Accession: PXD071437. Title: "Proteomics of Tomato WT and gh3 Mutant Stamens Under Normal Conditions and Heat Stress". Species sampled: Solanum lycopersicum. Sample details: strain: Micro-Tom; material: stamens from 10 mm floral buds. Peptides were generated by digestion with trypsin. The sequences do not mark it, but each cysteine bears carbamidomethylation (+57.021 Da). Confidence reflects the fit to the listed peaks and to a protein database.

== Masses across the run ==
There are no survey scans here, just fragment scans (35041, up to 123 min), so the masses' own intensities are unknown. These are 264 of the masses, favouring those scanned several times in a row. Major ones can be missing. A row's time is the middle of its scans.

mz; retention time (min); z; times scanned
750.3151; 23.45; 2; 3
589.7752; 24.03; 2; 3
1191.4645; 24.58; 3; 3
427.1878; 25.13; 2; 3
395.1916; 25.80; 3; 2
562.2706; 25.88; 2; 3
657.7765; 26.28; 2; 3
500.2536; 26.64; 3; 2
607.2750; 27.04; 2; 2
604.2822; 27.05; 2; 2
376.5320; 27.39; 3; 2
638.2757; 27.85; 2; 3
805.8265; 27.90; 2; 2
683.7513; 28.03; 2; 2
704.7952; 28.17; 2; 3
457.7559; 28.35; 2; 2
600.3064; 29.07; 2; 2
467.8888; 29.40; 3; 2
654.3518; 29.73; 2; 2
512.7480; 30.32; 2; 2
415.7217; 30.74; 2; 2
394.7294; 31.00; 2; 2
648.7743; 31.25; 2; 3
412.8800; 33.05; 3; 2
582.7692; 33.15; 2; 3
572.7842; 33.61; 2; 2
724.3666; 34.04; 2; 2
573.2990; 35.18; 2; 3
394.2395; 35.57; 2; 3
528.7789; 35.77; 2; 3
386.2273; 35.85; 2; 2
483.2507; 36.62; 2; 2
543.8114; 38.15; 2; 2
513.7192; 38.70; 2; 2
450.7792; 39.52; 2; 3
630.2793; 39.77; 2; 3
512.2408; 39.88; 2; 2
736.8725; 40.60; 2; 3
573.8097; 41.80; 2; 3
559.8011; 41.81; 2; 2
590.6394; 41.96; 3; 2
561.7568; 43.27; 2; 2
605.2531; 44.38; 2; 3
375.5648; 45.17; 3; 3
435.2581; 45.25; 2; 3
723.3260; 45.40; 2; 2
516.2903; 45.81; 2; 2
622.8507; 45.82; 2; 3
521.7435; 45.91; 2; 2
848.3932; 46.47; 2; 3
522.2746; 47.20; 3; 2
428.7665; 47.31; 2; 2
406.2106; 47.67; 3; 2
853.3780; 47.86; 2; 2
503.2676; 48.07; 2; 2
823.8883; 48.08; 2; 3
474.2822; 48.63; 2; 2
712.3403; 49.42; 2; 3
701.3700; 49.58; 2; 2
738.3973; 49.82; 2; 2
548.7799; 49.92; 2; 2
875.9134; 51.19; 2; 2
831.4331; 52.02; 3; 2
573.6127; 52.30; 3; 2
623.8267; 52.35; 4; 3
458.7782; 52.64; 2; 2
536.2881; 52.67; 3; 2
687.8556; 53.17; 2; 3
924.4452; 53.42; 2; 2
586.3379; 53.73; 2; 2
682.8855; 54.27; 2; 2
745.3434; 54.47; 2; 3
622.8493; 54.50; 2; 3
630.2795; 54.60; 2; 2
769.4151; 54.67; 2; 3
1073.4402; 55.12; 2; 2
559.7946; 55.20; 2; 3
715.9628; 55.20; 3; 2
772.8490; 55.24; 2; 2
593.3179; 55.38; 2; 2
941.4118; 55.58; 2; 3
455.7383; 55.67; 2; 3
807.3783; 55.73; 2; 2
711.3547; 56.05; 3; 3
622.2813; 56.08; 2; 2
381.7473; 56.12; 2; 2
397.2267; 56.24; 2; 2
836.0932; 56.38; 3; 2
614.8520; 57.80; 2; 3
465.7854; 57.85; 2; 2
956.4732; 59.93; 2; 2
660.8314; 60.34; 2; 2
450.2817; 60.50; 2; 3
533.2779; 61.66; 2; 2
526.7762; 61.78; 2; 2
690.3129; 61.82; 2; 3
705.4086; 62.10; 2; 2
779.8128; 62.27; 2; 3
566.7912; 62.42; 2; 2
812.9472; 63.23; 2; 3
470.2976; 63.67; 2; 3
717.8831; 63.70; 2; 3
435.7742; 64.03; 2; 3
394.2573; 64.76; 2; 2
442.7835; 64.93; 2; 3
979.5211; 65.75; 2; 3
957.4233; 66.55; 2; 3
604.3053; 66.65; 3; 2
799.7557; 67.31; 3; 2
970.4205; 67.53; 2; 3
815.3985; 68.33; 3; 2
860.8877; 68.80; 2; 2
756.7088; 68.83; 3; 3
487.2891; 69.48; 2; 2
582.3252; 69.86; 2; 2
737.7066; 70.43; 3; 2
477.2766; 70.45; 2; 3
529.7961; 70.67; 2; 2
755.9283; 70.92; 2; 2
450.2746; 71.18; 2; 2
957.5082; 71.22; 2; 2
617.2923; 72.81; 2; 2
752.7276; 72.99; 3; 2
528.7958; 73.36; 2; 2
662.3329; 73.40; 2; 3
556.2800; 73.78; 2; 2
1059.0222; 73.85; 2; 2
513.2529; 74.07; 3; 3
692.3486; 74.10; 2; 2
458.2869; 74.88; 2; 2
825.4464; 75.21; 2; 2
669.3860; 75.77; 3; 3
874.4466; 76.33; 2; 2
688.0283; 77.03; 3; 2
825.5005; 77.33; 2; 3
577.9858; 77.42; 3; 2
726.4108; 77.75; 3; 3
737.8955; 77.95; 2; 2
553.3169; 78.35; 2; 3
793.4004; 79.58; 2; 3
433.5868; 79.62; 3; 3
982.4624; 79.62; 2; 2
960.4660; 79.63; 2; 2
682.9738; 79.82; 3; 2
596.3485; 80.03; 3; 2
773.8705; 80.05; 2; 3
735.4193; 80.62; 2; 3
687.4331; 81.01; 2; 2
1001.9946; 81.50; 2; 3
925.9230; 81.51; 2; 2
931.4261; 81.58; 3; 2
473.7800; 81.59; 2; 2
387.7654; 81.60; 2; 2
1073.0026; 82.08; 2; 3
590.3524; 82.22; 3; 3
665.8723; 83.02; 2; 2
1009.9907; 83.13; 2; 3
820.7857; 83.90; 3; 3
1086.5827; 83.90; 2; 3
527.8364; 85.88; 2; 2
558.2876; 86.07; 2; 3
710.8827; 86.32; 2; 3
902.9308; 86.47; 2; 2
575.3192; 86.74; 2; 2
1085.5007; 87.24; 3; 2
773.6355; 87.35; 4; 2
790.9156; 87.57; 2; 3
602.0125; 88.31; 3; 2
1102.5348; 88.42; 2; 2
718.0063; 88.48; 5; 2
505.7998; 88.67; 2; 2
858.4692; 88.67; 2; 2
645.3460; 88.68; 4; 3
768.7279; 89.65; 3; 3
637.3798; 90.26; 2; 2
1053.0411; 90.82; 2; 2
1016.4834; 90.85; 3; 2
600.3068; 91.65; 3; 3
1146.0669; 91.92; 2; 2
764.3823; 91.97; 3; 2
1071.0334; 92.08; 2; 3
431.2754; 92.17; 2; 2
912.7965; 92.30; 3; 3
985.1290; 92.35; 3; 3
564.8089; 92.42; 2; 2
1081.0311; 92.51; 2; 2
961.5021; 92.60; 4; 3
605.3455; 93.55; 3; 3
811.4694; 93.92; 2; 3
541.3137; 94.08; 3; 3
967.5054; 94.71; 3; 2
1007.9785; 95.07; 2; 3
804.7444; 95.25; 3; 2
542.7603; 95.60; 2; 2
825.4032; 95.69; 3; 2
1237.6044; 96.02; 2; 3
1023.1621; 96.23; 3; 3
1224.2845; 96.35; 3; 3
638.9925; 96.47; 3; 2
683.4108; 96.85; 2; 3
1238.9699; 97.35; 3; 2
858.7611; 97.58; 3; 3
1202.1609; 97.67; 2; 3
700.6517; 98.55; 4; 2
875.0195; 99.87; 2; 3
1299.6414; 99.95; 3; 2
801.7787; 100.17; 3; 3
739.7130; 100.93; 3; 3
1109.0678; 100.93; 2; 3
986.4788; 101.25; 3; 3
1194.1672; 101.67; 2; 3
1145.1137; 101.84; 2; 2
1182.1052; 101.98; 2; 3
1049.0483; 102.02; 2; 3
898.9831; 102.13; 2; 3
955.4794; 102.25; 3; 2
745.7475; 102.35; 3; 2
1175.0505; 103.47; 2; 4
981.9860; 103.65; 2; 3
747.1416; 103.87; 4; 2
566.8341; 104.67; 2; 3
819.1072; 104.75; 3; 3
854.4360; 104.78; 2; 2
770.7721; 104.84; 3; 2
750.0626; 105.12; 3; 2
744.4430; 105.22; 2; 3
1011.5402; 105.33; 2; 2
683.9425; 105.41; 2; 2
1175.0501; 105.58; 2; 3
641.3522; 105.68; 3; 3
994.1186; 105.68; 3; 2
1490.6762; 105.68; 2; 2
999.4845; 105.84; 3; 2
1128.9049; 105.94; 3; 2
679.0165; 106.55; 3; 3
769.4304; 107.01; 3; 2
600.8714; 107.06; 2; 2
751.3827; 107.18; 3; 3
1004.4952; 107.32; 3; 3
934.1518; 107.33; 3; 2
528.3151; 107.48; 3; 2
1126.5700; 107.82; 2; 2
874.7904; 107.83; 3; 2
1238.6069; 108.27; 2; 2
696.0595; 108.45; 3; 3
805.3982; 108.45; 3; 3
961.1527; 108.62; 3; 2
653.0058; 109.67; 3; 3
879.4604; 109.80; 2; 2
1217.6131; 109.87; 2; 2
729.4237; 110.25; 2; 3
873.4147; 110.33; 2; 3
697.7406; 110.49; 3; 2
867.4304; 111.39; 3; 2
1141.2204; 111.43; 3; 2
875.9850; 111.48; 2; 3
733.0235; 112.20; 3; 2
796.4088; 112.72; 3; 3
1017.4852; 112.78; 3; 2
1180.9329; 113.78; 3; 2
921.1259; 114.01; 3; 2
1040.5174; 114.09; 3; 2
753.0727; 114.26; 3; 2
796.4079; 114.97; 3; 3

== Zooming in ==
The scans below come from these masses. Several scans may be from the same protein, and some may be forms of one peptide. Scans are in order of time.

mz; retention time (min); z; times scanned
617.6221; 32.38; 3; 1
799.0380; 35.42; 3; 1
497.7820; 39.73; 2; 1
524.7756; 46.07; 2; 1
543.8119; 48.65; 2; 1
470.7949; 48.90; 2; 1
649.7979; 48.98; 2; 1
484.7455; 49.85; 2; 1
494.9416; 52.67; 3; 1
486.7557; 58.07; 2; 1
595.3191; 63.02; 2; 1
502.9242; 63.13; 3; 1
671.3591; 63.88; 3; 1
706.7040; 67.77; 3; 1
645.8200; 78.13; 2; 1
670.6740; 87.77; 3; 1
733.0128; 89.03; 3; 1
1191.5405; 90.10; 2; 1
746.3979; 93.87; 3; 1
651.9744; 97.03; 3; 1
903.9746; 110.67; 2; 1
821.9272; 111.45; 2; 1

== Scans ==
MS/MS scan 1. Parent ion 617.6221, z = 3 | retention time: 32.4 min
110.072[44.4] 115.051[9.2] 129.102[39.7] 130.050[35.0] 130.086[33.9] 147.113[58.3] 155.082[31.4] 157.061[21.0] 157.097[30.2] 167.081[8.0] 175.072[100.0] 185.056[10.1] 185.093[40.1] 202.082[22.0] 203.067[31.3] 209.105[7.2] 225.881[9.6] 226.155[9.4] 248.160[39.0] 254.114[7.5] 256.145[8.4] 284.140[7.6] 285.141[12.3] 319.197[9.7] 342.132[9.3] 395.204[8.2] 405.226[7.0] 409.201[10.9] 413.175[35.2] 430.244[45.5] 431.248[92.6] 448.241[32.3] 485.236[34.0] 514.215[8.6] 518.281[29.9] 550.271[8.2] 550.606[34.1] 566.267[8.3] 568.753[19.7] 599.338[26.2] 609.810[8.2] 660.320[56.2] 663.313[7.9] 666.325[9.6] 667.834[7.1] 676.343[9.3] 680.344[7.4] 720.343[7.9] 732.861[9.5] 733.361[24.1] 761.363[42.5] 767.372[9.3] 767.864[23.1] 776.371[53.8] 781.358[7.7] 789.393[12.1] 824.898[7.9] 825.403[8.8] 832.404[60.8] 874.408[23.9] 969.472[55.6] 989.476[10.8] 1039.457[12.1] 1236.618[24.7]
Peak assignments: 147.113 is y1+, 248.160 is y2+, 319.197 is y3+, 448.241 is y4+, 660.320 is y6+, 761.363 is y7+, 832.404 is y8+, 969.472 is y9+, 485.236 is y9++, 1236.618 is y12+, 732.861 is y14++, 776.371 is y15++, 824.898 is y16++, 550.271 is y16+++, 203.067 is b2+, 129.102 is y1-H2O+, 130.086 is y1-NH3+, 609.810 is y12-H2O++, 767.372 is y15-H2O++, 767.864 is y15-NH3++, 185.056 is b2-H2O+, 175.072 is a2+, 155.082 is internal-PG, 157.097 is internal-SP-CO, 167.081 is internal-SP-H2O, 185.093 is internal-SP, 202.082 is internal-SN, 209.105 is internal-HA, 342.132 is internal-PDE, 405.226 is internal-PGLH, 413.175 is internal-PSNN, 514.215 is internal-PDEAT, 110.072 is immonium H, 825.403 is y16++ 13C
Peptide matches:
1) DSPSNNPGLHATPDEATK 0.99

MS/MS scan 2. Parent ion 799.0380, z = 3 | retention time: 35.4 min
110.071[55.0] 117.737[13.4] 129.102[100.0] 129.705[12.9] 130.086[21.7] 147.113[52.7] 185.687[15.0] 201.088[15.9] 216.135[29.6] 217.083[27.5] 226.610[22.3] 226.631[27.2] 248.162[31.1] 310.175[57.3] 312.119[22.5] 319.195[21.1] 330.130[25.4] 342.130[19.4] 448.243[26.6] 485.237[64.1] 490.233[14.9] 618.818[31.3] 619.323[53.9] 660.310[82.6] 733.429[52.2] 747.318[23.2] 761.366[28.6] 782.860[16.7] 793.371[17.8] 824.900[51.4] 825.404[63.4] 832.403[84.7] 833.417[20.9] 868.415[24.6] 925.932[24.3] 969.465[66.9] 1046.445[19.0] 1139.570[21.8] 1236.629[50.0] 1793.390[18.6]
Relative to scan 1, the neutral mass is about 544.25 Da heavier. Shared peaks include that scan's y3+, y4+, y7+, y8+, y9+, y9++, y12+ and y16++. Moved by the same mass: scan 1's b2+ to 747.318 (b7+ here).
Peak assignments: 147.113 is y1+, 248.162 is y2+, 319.195 is y3+, 448.243 is y4+, 761.366 is y7+, 832.403 is y8+, 969.465 is y9+, 485.237 is y9++, 1139.570 is y11+, 1236.629 is y12+, 618.818 is y12++, 824.900 is y16++, 868.415 is y17++, 925.932 is y18++, 201.088 is b2+, 330.130 is b3+, 747.318 is b7+, 129.102 is y1-H2O+, 130.086 is y1-NH3+, 312.119 is b3-H2O+, 793.371 is precursor-NH3+++, 216.135 is internal-SK, 217.083 is internal-SE, 342.130 is internal-PDE, 110.071 is immonium H, 825.404 is y16++ 13C
Peptide matches:
1) [+42.0106]-ASESKDSPSNNPGLHATPDEATK 0.99

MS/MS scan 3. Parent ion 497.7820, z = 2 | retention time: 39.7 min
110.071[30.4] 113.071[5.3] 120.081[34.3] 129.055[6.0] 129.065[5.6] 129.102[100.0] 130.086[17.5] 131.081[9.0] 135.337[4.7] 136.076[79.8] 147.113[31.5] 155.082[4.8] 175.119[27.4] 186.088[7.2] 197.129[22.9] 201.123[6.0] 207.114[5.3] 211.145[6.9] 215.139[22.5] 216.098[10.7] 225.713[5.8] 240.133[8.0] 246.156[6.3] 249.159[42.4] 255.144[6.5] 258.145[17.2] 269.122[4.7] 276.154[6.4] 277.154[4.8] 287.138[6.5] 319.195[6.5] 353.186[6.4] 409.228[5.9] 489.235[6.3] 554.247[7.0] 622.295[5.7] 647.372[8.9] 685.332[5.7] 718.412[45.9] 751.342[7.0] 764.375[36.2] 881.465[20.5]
Peak assignments: none made
Peptide matches: none found

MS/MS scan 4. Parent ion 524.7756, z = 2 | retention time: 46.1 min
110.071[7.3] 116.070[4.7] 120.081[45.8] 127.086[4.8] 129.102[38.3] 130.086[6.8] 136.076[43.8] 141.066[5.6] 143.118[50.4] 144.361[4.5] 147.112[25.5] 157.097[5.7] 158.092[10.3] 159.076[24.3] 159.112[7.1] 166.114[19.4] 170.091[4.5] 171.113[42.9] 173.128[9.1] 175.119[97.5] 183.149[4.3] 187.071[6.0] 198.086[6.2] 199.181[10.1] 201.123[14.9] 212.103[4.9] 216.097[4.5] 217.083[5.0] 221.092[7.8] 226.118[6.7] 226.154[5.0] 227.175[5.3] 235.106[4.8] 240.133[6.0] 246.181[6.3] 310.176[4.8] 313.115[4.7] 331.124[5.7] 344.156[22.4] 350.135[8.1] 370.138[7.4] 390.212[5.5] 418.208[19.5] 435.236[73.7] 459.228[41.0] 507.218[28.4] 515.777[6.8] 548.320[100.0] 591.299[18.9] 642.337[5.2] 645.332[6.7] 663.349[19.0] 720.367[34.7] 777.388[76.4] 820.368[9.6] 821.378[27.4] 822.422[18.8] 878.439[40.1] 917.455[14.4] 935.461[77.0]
Peak assignments: 175.119 is y1+, 435.236 is y3+, 548.320 is y4+, 663.349 is y5+, 720.367 is y6+, 777.388 is y7+, 878.439 is y8+, 935.461 is y9+, 171.113 is b2+, 158.092 is y1-NH3+, 418.208 is y3-NH3+, 645.332 is y5-H2O+, 917.455 is y9-H2O+, 459.228 is y9-H2O++, 143.118 is a2+, 141.066 is internal-GT-H2O, 159.076 is internal-GT, 198.086 is internal-GTG-H2O, 216.097 is internal-GTG, 331.124 is internal-TGGD, 136.076 is immonium Y
Peptide matches:
1) LGTGGDLPYR 0.99

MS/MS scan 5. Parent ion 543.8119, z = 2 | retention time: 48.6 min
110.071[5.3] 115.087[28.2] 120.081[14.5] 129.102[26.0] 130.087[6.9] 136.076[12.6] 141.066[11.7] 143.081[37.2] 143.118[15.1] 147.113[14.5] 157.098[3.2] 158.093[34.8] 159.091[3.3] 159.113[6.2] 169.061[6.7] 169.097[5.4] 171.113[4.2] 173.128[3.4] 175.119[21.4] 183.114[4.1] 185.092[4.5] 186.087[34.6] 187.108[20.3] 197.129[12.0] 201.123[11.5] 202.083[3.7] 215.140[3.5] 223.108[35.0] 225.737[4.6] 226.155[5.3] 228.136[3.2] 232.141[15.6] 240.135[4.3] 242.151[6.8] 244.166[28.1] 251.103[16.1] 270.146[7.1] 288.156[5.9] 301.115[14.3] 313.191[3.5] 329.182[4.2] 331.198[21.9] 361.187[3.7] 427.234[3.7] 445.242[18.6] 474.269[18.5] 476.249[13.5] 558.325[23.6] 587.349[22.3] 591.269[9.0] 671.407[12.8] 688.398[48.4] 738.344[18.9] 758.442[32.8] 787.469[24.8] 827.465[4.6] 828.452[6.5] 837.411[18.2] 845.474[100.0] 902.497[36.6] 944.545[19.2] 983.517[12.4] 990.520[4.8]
Peak assignments: 147.113 is y1+, 244.166 is y2+, 331.198 is y3+, 445.242 is y4+, 558.325 is y5+, 671.407 is y6+, 758.442 is y7+, 845.474 is y8+, 944.545 is y9+, 143.081 is b2+, 242.151 is b3+, 329.182 is b4+, 129.102 is y1-H2O+, 130.087 is y1-NH3+, 226.155 is y2-H2O+, 313.191 is y3-H2O+, 427.234 is y4-H2O+, 827.465 is y8-H2O+, 828.452 is y8-NH3+, 115.087 is a2+, 270.146 is internal-SSL-H2O, 288.156 is internal-SSL
Peptide matches:
1) AAVSSLINSPK 0.99
Probably mixed in: NADVTLIEGR (2+), giving 175.119 is y1+, 186.087 is b2+, 232.141 is y2+, 301.115 is b3+, 474.269 is y4+, 587.349 is y5+, 688.398 is y6+, 787.469 is y7+, 902.497 is y8+

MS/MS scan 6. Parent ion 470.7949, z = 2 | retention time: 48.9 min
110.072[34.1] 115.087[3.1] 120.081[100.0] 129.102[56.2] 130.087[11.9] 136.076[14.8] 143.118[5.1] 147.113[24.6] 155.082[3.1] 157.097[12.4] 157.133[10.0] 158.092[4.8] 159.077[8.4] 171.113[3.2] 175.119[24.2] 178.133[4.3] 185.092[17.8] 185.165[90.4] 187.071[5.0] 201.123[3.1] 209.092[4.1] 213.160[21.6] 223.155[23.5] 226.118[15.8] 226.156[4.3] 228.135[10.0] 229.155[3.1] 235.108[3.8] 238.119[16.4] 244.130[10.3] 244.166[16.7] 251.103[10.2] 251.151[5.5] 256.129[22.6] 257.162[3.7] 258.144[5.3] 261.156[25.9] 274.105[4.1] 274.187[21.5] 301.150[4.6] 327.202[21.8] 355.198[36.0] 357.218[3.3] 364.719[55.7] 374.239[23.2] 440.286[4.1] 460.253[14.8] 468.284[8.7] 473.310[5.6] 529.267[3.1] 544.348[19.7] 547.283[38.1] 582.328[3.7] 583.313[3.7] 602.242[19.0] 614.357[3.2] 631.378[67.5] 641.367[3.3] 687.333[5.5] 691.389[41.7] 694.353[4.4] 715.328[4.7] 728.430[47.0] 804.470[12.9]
Peak assignments: 147.113 is y1+, 261.156 is y2+, 374.239 is y3+, 473.310 is y4+, 544.348 is y5+, 631.378 is y6+, 728.430 is y7+, 364.719 is y7++, 213.160 is b2+, 468.284 is b5+, 129.102 is y1-H2O+, 130.087 is y1-NH3+, 244.130 is y2-NH3+, 614.357 is y6-NH3+, 185.165 is a2+, 440.286 is a5+, 238.119 is internal-PSA-H2O, 256.129 is internal-PSA, 258.144 is internal-SAV, 327.202 is internal-VLN, 355.198 is internal-VPSA, 582.328 is internal-PSAVLN
Peptide matches:
1) LVPSAVLNK 0.99

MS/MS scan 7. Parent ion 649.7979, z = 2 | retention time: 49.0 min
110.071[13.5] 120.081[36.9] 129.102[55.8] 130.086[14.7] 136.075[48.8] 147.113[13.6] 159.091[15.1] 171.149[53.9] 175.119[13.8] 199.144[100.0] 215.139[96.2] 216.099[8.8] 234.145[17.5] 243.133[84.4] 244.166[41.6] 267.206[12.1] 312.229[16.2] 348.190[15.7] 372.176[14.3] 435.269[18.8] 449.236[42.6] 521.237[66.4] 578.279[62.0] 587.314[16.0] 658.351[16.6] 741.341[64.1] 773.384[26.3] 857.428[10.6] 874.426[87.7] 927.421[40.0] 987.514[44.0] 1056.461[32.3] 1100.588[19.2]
Peak assignments: 147.113 is y1+, 234.145 is y2+, 348.190 is y3+, 449.236 is y4+, 578.279 is y5+, 741.341 is y6+, 927.421 is y7+, 1056.461 is y8+, 243.133 is b2+, 372.176 is b3+, 129.102 is y1-H2O+, 130.086 is y1-NH3+, 215.139 is a2+, 216.099 is internal-TN, 136.075 is immonium Y, 159.091 is immonium W
Peptide matches:
1) LEEWYETNSK 0.99

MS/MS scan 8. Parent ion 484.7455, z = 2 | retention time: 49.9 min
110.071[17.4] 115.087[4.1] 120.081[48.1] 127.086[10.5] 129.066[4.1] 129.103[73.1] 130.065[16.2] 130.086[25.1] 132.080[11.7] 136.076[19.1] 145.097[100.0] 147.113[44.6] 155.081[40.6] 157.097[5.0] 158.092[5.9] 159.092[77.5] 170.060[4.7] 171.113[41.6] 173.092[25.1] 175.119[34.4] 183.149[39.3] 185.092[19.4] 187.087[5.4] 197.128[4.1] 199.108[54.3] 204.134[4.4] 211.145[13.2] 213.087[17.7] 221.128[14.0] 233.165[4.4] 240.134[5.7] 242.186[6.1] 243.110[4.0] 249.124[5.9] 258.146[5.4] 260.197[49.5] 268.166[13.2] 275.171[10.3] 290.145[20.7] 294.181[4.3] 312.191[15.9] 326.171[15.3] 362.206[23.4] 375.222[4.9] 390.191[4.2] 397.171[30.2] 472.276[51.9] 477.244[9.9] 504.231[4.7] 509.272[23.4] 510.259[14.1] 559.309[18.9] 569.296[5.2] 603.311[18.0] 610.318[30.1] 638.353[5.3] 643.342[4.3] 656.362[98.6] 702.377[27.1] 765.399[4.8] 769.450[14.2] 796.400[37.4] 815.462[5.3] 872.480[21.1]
Peak assignments: 147.113 is y1+, 275.171 is y2+, 362.206 is y3+, 509.272 is y4+, 610.318 is y5+, 796.400 is y6+, 173.092 is b2+, 129.103 is y1-H2O+, 130.086 is y1-NH3+, 258.146 is y2-NH3+, 390.191 is y6-NH3++, 155.081 is b2-H2O+, 145.097 is a2+, 120.081 is immonium F, 159.092 is immonium W
Peptide matches:
1) TAWTFSQK 0.99

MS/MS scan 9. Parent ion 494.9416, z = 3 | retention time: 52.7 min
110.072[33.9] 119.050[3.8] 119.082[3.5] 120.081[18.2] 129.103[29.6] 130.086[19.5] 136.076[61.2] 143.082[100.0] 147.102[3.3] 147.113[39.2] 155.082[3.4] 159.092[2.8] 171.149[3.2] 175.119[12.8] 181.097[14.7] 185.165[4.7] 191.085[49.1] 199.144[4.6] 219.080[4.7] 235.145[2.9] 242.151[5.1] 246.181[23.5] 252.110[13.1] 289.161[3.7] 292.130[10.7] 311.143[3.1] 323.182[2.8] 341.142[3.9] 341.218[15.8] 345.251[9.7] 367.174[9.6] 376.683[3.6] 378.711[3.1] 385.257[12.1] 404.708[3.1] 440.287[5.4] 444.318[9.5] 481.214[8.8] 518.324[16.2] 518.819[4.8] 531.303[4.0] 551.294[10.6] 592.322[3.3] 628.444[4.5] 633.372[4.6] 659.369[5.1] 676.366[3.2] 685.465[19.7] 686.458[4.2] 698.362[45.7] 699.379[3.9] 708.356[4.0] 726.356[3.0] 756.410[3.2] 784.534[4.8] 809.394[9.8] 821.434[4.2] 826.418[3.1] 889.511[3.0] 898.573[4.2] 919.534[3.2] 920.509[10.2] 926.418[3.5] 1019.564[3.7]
Peak assignments: 147.113 is y1+, 246.181 is y2+, 345.251 is y3+, 444.318 is y4+, 628.444 is y6+, 685.465 is y7+, 784.534 is y8+, 898.573 is y9+, 518.324 is y10++, 219.080 is b2+, 926.418 is b9+, 129.103 is y1-H2O+, 130.086 is y1-NH3+, 341.142 is b6-H2O++, 191.085 is a2+, 292.130 is a3+, 242.151 is internal-GAL, 341.218 is internal-VGAL, 367.174 is internal-TQH, 481.214 is internal-TQHN, 110.072 is immonium H
Peptide matches:
1) SMTQHNVGALVVVK 0.99

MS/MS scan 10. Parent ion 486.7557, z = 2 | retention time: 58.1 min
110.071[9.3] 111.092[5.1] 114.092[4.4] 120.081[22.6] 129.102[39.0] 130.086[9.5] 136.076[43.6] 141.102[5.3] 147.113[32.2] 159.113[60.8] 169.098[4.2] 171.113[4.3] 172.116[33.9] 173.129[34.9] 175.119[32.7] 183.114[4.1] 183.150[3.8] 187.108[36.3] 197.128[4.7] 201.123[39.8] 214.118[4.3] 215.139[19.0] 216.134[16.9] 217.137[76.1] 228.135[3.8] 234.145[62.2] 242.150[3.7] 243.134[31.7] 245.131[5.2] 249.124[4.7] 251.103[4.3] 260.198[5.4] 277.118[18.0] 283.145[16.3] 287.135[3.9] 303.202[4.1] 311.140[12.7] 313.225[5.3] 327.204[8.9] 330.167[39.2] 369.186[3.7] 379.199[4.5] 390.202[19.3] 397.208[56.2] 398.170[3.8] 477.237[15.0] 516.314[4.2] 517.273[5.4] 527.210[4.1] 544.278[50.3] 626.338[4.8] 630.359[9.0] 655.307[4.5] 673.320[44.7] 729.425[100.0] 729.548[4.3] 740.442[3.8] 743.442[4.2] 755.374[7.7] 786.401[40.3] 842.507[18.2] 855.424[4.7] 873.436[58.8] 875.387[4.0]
Peak assignments: 147.113 is y1+, 234.145 is y2+, 397.208 is y3+, 544.278 is y4+, 673.320 is y5+, 786.401 is y6+, 873.436 is y7+, 187.108 is b2+, 129.102 is y1-H2O+, 130.086 is y1-NH3+, 216.134 is y2-H2O+, 379.199 is y3-H2O+, 655.307 is y5-H2O+, 855.424 is y7-H2O+, 169.098 is b2-H2O+, 159.113 is a2+, 173.129 is internal-SL-CO, 183.114 is internal-SL-H2O, 201.123 is internal-SL, 215.139 is internal-LE-CO, 243.134 is internal-LE, 249.124 is internal-EF-CO, 251.103 is internal-YS, 277.118 is internal-EF, 283.145 is internal-FY-CO, 311.140 is internal-FY, 330.167 is internal-SLE, 390.202 is internal-LEF, 398.170 is internal-FYS, 477.237 is internal-SLEF, 527.210 is internal-EFYS, 120.081 is immonium F, 136.076 is immonium Y
Peptide matches:
1) VSLEFYSK 0.99

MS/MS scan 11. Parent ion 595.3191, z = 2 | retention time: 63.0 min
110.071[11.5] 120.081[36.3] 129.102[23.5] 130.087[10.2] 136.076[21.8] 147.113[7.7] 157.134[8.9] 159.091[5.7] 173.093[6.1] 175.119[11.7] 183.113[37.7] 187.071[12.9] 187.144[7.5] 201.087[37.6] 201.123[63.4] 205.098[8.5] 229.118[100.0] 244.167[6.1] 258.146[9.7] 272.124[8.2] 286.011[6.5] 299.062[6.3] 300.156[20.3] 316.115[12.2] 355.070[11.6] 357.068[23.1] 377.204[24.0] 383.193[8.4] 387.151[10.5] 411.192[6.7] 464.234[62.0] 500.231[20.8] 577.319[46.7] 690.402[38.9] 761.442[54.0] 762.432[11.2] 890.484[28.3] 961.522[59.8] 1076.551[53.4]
Peak assignments: 147.113 is y1+, 377.204 is y3+, 464.234 is y4+, 577.319 is y5+, 690.402 is y6+, 761.442 is y7+, 890.484 is y8+, 961.522 is y9+, 1076.551 is y10+, 229.118 is b2+, 300.156 is b3+, 500.231 is b5+, 129.102 is y1-H2O+, 130.087 is y1-NH3+, 258.146 is y2-H2O+, 411.192 is b4-H2O+, 201.123 is a2+, 173.093 is internal-AE-CO, 187.071 is internal-DA, 201.087 is internal-AE, 272.124 is internal-AEA, 316.115 is internal-DAE, 387.151 is internal-DAEA
Peptide matches:
1) IDAEALLSTEK 0.99

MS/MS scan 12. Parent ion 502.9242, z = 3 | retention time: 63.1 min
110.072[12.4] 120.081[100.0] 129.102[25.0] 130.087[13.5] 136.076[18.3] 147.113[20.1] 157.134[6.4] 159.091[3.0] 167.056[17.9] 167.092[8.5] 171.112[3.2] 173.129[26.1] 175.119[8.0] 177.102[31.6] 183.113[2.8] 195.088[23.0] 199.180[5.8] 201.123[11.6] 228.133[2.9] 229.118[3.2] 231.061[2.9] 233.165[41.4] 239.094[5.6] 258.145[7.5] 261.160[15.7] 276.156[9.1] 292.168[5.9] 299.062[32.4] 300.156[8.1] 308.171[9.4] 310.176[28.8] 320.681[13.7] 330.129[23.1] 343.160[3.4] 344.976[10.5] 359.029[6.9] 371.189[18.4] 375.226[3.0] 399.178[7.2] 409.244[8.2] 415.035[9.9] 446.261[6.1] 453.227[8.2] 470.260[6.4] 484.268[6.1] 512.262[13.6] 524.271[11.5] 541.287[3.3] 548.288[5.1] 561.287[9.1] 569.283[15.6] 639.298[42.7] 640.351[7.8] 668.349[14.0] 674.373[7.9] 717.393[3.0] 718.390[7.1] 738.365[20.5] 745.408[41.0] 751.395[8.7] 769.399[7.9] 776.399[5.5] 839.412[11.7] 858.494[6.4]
Peak assignments: 147.113 is y1+, 310.176 is y2+, 409.244 is y3+, 524.271 is y4+, 639.298 is y5+, 738.365 is y6+, 839.412 is y7+, 399.178 is b4+, 512.262 is b5+, 569.283 is b6+, 668.349 is b7+, 769.399 is b8+, 129.102 is y1-H2O+, 130.087 is y1-NH3+, 751.395 is b8-H2O+, 177.102 is a2+, 484.268 is a5+, 541.287 is a6+, 167.092 is internal-GH-CO, 171.112 is internal-IG, 173.129 is internal-VT-CO, 183.113 is internal-VT-H2O, 195.088 is internal-GH, 201.123 is internal-VT, 231.061 is internal-DD, 258.145 is internal-GVT, 308.171 is internal-GHI, 330.129 is internal-VDD, 110.072 is immonium H, 120.081 is immonium F, 136.076 is immonium Y
Peptide matches:
1) GFGHIGVTVDDVYK 0.99
Probably mixed in: FLAIDAVEK (2+), giving 261.160 is b2+, 276.156 is y2+, 375.226 is y3+, 446.261 is y4+, 561.287 is y5+, 674.373 is y6+, 745.408 is y7+, 858.494 is y8+

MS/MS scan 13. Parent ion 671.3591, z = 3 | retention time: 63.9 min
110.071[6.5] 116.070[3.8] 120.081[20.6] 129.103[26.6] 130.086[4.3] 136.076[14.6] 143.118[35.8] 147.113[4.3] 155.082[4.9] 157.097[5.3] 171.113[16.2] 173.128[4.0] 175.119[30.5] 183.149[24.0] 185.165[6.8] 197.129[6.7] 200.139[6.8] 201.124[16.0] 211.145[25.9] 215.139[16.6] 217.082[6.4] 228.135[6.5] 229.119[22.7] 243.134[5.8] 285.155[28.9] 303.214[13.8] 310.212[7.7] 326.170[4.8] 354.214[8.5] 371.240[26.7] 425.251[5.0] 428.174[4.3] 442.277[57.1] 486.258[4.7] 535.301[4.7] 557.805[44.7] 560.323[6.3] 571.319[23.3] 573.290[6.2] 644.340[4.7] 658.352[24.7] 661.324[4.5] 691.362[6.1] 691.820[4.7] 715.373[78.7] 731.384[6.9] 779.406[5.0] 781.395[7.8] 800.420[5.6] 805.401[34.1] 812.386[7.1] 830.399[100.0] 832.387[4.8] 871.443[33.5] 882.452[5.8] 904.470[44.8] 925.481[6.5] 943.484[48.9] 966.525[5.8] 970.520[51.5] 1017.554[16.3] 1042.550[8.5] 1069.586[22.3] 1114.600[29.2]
Peak assignments: 175.119 is y1+, 371.240 is y3+, 442.277 is y4+, 571.319 is y5+, 658.352 is y6+, 715.373 is y7+, 830.399 is y8+, 943.484 is y9+, 1042.550 is y10+, 171.113 is b2+, 285.155 is b3+, 970.520 is b9+, 1069.586 is b10+, 535.301 is b10++, 354.214 is y3-NH3+, 425.251 is y4-NH3+, 812.386 is y8-H2O+, 925.481 is y9-H2O+, 143.118 is a2+, 173.128 is internal-IS-CO, 197.129 is internal-PV, 200.139 is internal-IN-CO, 201.124 is internal-IS, 217.082 is internal-SE, 228.135 is internal-IN, 486.258 is internal-KEEV
Peptide matches:
1) GINISKEEVVLDGSEAPVR 0.99
Probably mixed in: VEPLVNMGQISR (2+), giving 229.119 is b2+, 326.170 is b3+, 805.401 is y7+, 904.470 is y8+, 1017.554 is y9+, 1114.600 is y10+

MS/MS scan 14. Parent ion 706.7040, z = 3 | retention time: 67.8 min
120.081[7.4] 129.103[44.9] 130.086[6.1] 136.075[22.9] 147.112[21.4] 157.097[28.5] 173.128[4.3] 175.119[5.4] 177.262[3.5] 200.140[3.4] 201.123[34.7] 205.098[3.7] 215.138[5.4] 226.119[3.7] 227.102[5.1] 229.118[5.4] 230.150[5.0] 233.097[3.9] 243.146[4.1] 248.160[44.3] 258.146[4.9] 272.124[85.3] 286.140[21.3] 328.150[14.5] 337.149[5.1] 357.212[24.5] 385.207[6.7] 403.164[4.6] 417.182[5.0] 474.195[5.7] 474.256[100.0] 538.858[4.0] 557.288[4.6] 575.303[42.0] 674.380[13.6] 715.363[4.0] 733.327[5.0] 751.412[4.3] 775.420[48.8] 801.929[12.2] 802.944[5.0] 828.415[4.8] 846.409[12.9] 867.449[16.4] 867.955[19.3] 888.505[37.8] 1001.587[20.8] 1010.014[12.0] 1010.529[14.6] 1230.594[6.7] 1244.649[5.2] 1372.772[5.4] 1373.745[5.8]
Peak assignments: 147.112 is y1+, 248.160 is y2+, 474.256 is y4+, 575.303 is y5+, 674.380 is y6+, 775.420 is y7+, 888.505 is y8+, 1001.587 is y9+, 1372.772 is y12+, 751.412 is y13++, 801.929 is y14++, 867.449 is y15++, 1010.014 is y18++, 157.097 is b2+, 272.124 is b3+, 385.207 is b4+, 1230.594 is b11+, 130.086 is y1-NH3+, 230.150 is y2-H2O+, 229.118 is y4-NH3++, 557.288 is y5-H2O+, 129.103 is a2+, 357.212 is a4+, 173.128 is internal-TV-CO, 201.123 is internal-TV, 205.098 is internal-MT-CO, 215.138 is internal-IT, 227.102 is internal-PE, 233.097 is internal-MT, 243.146 is internal-NK, 286.140 is internal-GDI, 328.150 is internal-TPE, 417.182 is internal-GDIM, 867.955 is y15++ 13C
Peptide matches:
1) VGDIMTEENKLITVTPETK 0.99

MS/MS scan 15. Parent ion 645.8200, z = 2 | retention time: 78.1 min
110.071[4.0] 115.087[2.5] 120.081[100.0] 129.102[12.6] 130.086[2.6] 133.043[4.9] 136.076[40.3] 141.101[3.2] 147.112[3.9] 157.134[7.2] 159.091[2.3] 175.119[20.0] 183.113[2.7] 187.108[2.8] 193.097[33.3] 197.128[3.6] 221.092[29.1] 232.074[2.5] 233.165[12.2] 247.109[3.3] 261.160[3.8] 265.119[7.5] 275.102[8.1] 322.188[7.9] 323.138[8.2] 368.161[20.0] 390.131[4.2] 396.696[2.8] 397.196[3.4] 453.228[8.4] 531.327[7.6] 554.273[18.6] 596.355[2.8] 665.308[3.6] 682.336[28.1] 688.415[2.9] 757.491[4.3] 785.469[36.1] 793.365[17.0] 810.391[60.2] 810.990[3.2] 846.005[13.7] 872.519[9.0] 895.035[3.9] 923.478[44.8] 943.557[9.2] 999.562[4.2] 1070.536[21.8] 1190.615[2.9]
Peak assignments: 175.119 is y1+, 322.188 is y2+, 453.228 is y3+, 554.273 is y4+, 682.336 is y5+, 810.391 is y6+, 923.478 is y7+, 1070.536 is y8+, 221.092 is b2+, 368.161 is b3+, 665.308 is y5-NH3+, 793.365 is y6-NH3+, 396.696 is y6-H2O++, 193.097 is a2+, 233.165 is internal-FL-CO, 261.160 is internal-FL, 120.081 is immonium F, 136.076 is immonium Y
Peptide matches:
1) GYFLQQTMFR 0.99

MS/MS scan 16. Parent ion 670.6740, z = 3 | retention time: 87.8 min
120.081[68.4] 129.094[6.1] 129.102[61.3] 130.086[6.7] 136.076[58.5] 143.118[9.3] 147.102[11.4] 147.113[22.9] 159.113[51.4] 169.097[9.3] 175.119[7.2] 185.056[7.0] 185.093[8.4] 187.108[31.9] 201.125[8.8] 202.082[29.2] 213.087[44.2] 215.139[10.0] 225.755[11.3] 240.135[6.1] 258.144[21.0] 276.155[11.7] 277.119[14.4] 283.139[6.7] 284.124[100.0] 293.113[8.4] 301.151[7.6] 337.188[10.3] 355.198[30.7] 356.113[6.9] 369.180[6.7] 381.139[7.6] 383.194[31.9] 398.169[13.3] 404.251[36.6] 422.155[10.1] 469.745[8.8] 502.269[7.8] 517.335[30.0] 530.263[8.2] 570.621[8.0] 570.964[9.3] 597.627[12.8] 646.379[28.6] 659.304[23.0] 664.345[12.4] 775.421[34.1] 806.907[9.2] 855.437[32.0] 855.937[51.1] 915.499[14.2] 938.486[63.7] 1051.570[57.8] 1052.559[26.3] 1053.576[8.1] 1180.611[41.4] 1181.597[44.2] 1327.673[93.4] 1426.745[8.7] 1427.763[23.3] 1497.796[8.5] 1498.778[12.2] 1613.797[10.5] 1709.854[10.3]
Peak assignments: 147.113 is y1+, 276.155 is y2+, 404.251 is y3+, 517.335 is y4+, 646.379 is y5+, 775.421 is y6+, 938.486 is y7+, 469.745 is y7++, 1051.570 is y8+, 1180.611 is y9+, 1327.673 is y10+, 664.345 is y10++, 1426.745 is y11+, 1497.796 is y12+, 806.907 is y13++, 1709.854 is y14+, 855.437 is y14++, 187.108 is b2+, 301.151 is b3+, 129.102 is y1-H2O+, 130.086 is y1-NH3+, 258.144 is y2-H2O+, 169.097 is b2-H2O+, 283.139 is b3-H2O+, 284.124 is b3-NH3+, 159.113 is a2+, 185.093 is internal-PD-CO, 202.082 is internal-SN, 213.087 is internal-PD, 277.119 is internal-FE, 293.113 is internal-YE, 383.194 is internal-PDAV, 398.169 is internal-NPDA, 422.155 is internal-YEE, 530.263 is internal-PDAVF, 659.304 is internal-PDAVFE, 120.081 is immonium F, 136.076 is immonium Y, 855.937 is y14++ 13C
Peptide matches:
1) VSNPDAVFELYEELKEK 0.99

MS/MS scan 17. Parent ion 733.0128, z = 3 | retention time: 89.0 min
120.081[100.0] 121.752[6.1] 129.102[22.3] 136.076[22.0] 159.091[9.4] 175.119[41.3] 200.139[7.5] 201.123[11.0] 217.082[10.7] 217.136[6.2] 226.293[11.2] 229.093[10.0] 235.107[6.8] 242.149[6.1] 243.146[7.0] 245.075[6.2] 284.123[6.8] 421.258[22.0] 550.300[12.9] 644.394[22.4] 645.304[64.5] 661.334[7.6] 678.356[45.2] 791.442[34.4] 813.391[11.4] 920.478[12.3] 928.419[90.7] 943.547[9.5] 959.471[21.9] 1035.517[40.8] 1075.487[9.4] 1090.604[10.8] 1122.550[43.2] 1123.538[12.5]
Peak assignments: 175.119 is y1+, 421.258 is y3+, 550.300 is y4+, 678.356 is y5+, 791.442 is y6+, 920.478 is y7+, 1035.517 is y8+, 1122.550 is y9+, 201.123 is b3++, 645.304 is b5+, 813.391 is b7+, 928.419 is b8+, 1075.487 is b9+, 661.334 is y5-NH3+, 217.136 is a2+, 217.082 is internal-ED-CO, 235.107 is internal-FS, 242.149 is internal-LQ, 245.075 is internal-ED, 284.123 is internal-DPA, 120.081 is immonium F
Peptide matches:
1) MLREDPADFSDELQEFVR 0.99

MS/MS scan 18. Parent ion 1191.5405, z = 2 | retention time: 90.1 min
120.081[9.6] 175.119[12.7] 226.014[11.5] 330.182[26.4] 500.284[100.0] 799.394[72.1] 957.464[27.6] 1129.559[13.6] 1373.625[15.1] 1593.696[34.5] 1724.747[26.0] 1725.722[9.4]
Peak assignments: 175.119 is y1+, 500.284 is y4+, 799.394 is y7+, 957.464 is y9+, 1129.559 is y11+, 1373.625 is y13+, 1593.696 is y15+, 1724.747 is y16+, 330.182 is b3-H2O+, 120.081 is immonium F
Peptide matches:
1) FSLYFMGYEDTASAPSDPVER 0.90

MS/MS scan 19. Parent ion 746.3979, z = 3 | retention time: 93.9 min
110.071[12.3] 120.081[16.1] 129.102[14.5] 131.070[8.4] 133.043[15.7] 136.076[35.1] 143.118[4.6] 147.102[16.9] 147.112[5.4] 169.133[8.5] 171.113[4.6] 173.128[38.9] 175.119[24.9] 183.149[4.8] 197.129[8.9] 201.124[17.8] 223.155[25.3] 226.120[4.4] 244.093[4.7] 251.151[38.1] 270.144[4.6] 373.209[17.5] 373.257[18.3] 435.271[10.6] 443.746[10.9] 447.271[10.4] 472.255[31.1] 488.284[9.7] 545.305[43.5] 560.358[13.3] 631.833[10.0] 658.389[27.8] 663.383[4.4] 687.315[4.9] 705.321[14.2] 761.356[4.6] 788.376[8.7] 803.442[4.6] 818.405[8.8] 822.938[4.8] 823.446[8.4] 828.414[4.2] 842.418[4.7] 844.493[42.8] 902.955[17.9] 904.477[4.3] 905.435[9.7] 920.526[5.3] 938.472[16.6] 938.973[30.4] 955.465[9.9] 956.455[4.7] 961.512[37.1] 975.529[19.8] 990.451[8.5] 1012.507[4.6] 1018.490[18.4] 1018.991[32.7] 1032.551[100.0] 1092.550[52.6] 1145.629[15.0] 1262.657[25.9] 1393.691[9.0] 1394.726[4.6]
Peak assignments: 175.119 is y1+, 373.257 is y3+, 488.284 is y4+, 545.305 is y5+, 658.389 is y6+, 844.493 is y8+, 975.529 is y9+, 1032.551 is y10+, 1145.629 is y11+, 251.151 is b2+, 447.271 is b4+, 560.358 is b5+, 803.442 is b7+, 961.512 is b9+, 1092.550 is b10+, 1262.657 is b12+, 631.833 is b12++, 1393.691 is b13+, 443.746 is b8-H2O++, 472.255 is b9-H2O++, 223.155 is a2+, 143.118 is internal-IG-CO, 169.133 is internal-PV-CO, 171.113 is internal-IG, 173.128 is internal-SI-CO, 197.129 is internal-PV, 201.124 is internal-SI, 244.093 is internal-DQ, 110.071 is immonium H
Peptide matches:
1) HIPVIDQTGMIGMVSIGDVVR 0.99

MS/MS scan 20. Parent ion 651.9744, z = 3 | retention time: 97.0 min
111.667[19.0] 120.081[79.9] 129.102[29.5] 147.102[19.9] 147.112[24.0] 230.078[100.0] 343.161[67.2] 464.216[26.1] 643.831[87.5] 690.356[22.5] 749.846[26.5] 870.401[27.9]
Peak assignments: 147.112 is y1+, 464.216 is y4+, 870.401 is y7+, 749.846 is y13++, 230.078 is b2+, 343.161 is b3+, 129.102 is y1-H2O+
Peptide matches:
1) NDLLGEAEELYKDMGEK 0.90

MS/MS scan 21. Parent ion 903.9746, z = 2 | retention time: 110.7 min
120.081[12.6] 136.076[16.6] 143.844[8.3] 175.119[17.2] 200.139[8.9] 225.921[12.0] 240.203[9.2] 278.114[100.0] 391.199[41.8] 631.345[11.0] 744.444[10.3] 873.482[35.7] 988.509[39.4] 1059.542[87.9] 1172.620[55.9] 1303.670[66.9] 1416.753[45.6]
Peak assignments: 175.119 is y1+, 744.444 is y7+, 873.482 is y8+, 988.509 is y9+, 1059.542 is y10+, 1172.620 is y11+, 1303.670 is y12+, 1416.753 is y13+, 278.114 is b2+, 391.199 is b3+, 136.076 is immonium Y
Peptide matches:
1) YNILMIADEIQSGLAR 0.99

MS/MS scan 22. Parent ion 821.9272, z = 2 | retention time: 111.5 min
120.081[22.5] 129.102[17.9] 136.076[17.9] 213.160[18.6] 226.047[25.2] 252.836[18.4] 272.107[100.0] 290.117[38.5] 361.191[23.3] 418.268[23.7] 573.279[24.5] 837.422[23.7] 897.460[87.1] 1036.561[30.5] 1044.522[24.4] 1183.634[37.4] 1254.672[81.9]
Peak assignments: 418.268 is y4+, 1036.561 is y9+, 1183.634 is y10+, 1254.672 is y11+, 290.117 is b3+, 129.102 is y1-H2O+, 272.107 is b3-H2O+, 120.081 is immonium F, 136.076 is immonium Y
Peptide matches:
1) MSAVAFNYILDALSK 0.90

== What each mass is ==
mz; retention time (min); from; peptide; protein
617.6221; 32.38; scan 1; DSPSNNPGLHATPDEATK; GLX1
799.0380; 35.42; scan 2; [+42.0106]-ASESKDSPSNNPGLHATPDEATK; GLX1
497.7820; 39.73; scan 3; unknown; -
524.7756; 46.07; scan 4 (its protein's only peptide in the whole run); LGTGGDLPYR; Anaphase-promoting complex subunit 4-like WD40 domain-containing protein (A0A3Q7HDL9) (rests on one peptide)
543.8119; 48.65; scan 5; AAVSSLINSPK; Pentacotripeptide-repeat region of PRORP domain-containing protein (A0A3Q7FKM6)
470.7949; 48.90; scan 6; LVPSAVLNK; Tripeptidyl-peptidase II galactose-binding domain-containing protein (A0A3Q7FHB5)
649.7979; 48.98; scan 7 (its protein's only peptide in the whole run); LEEWYETNSK; Serine aminopeptidase S33 domain-containing protein (A0A3Q7GDH4) (rests on one peptide)
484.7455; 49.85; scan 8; TAWTFSQK; GLX1
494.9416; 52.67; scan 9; SMTQHNVGALVVVK; CBS domain-containing protein (A0A3Q7HZK1)
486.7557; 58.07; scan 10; VSLEFYSK; GLX1
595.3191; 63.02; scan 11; IDAEALLSTEK; Tripeptidyl-peptidase II galactose-binding domain-containing protein (A0A3Q7FHB5)
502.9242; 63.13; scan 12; GFGHIGVTVDDVYK; GLX1
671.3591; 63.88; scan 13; GINISKEEVVLDGSEAPVR; Tripeptidyl-peptidase II galactose-binding domain-containing protein (A0A3Q7FHB5)
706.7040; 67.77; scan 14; VGDIMTEENKLITVTPETK; CBS domain-containing protein (A0A3Q7HZK1)
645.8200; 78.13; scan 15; GYFLQQTMFR; GLX1
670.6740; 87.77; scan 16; VSNPDAVFELYEELKEK; Pentacotripeptide-repeat region of PRORP domain-containing protein (A0A3Q7FKM6)
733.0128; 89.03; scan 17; MLREDPADFSDELQEFVR; Pentacotripeptide-repeat region of PRORP domain-containing protein (A0A3Q7FKM6)
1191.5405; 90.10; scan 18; FSLYFMGYEDTASAPSDPVER; GLX1
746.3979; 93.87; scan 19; HIPVIDQTGMIGMVSIGDVVR; CBS domain-containing protein (A0A3Q7HZK1)
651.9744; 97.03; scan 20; NDLLGEAEELYKDMGEK; Pentacotripeptide-repeat region of PRORP domain-containing protein (A0A3Q7FKM6)
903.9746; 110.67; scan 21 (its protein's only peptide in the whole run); YNILMIADEIQSGLAR; OAT (rests on one peptide)
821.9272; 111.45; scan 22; MSAVAFNYILDALSK; Pentacotripeptide-repeat region of PRORP domain-containing protein (A0A3Q7FKM6)

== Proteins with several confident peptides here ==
- Scans 1, 2, 8, 10, 12, 15 and 18: 7 peptides of Lactoylglutathione lyase (GLX1, Q42891). These scans cover residues 2-34, 40-47, 64-92 and 121-134 of its 185 residues.
- Scans 5, 16, 17, 20 and 22: 5 peptides of Pentacotripeptide-repeat region of PRORP domain-containing protein (LOC101257545, A0A3Q7FKM6). These scans cover residues 255-271, 314-328, 404-420, 521-538 and 581-591 of its 652 residues.
- Scans 6, 11 and 13: 3 peptides of Tripeptidyl-peptidase II galactose-binding domain-containing protein (A0A3Q7FHB5). These scans cover residues 216-254 of its 260 residues.
- Scans 9, 14 and 19: 3 peptides of CBS domain-containing protein (LOC101250246, A0A3Q7HZK1). These scans cover residues 85-98, 130-148 and 163-183 of its 204 residues.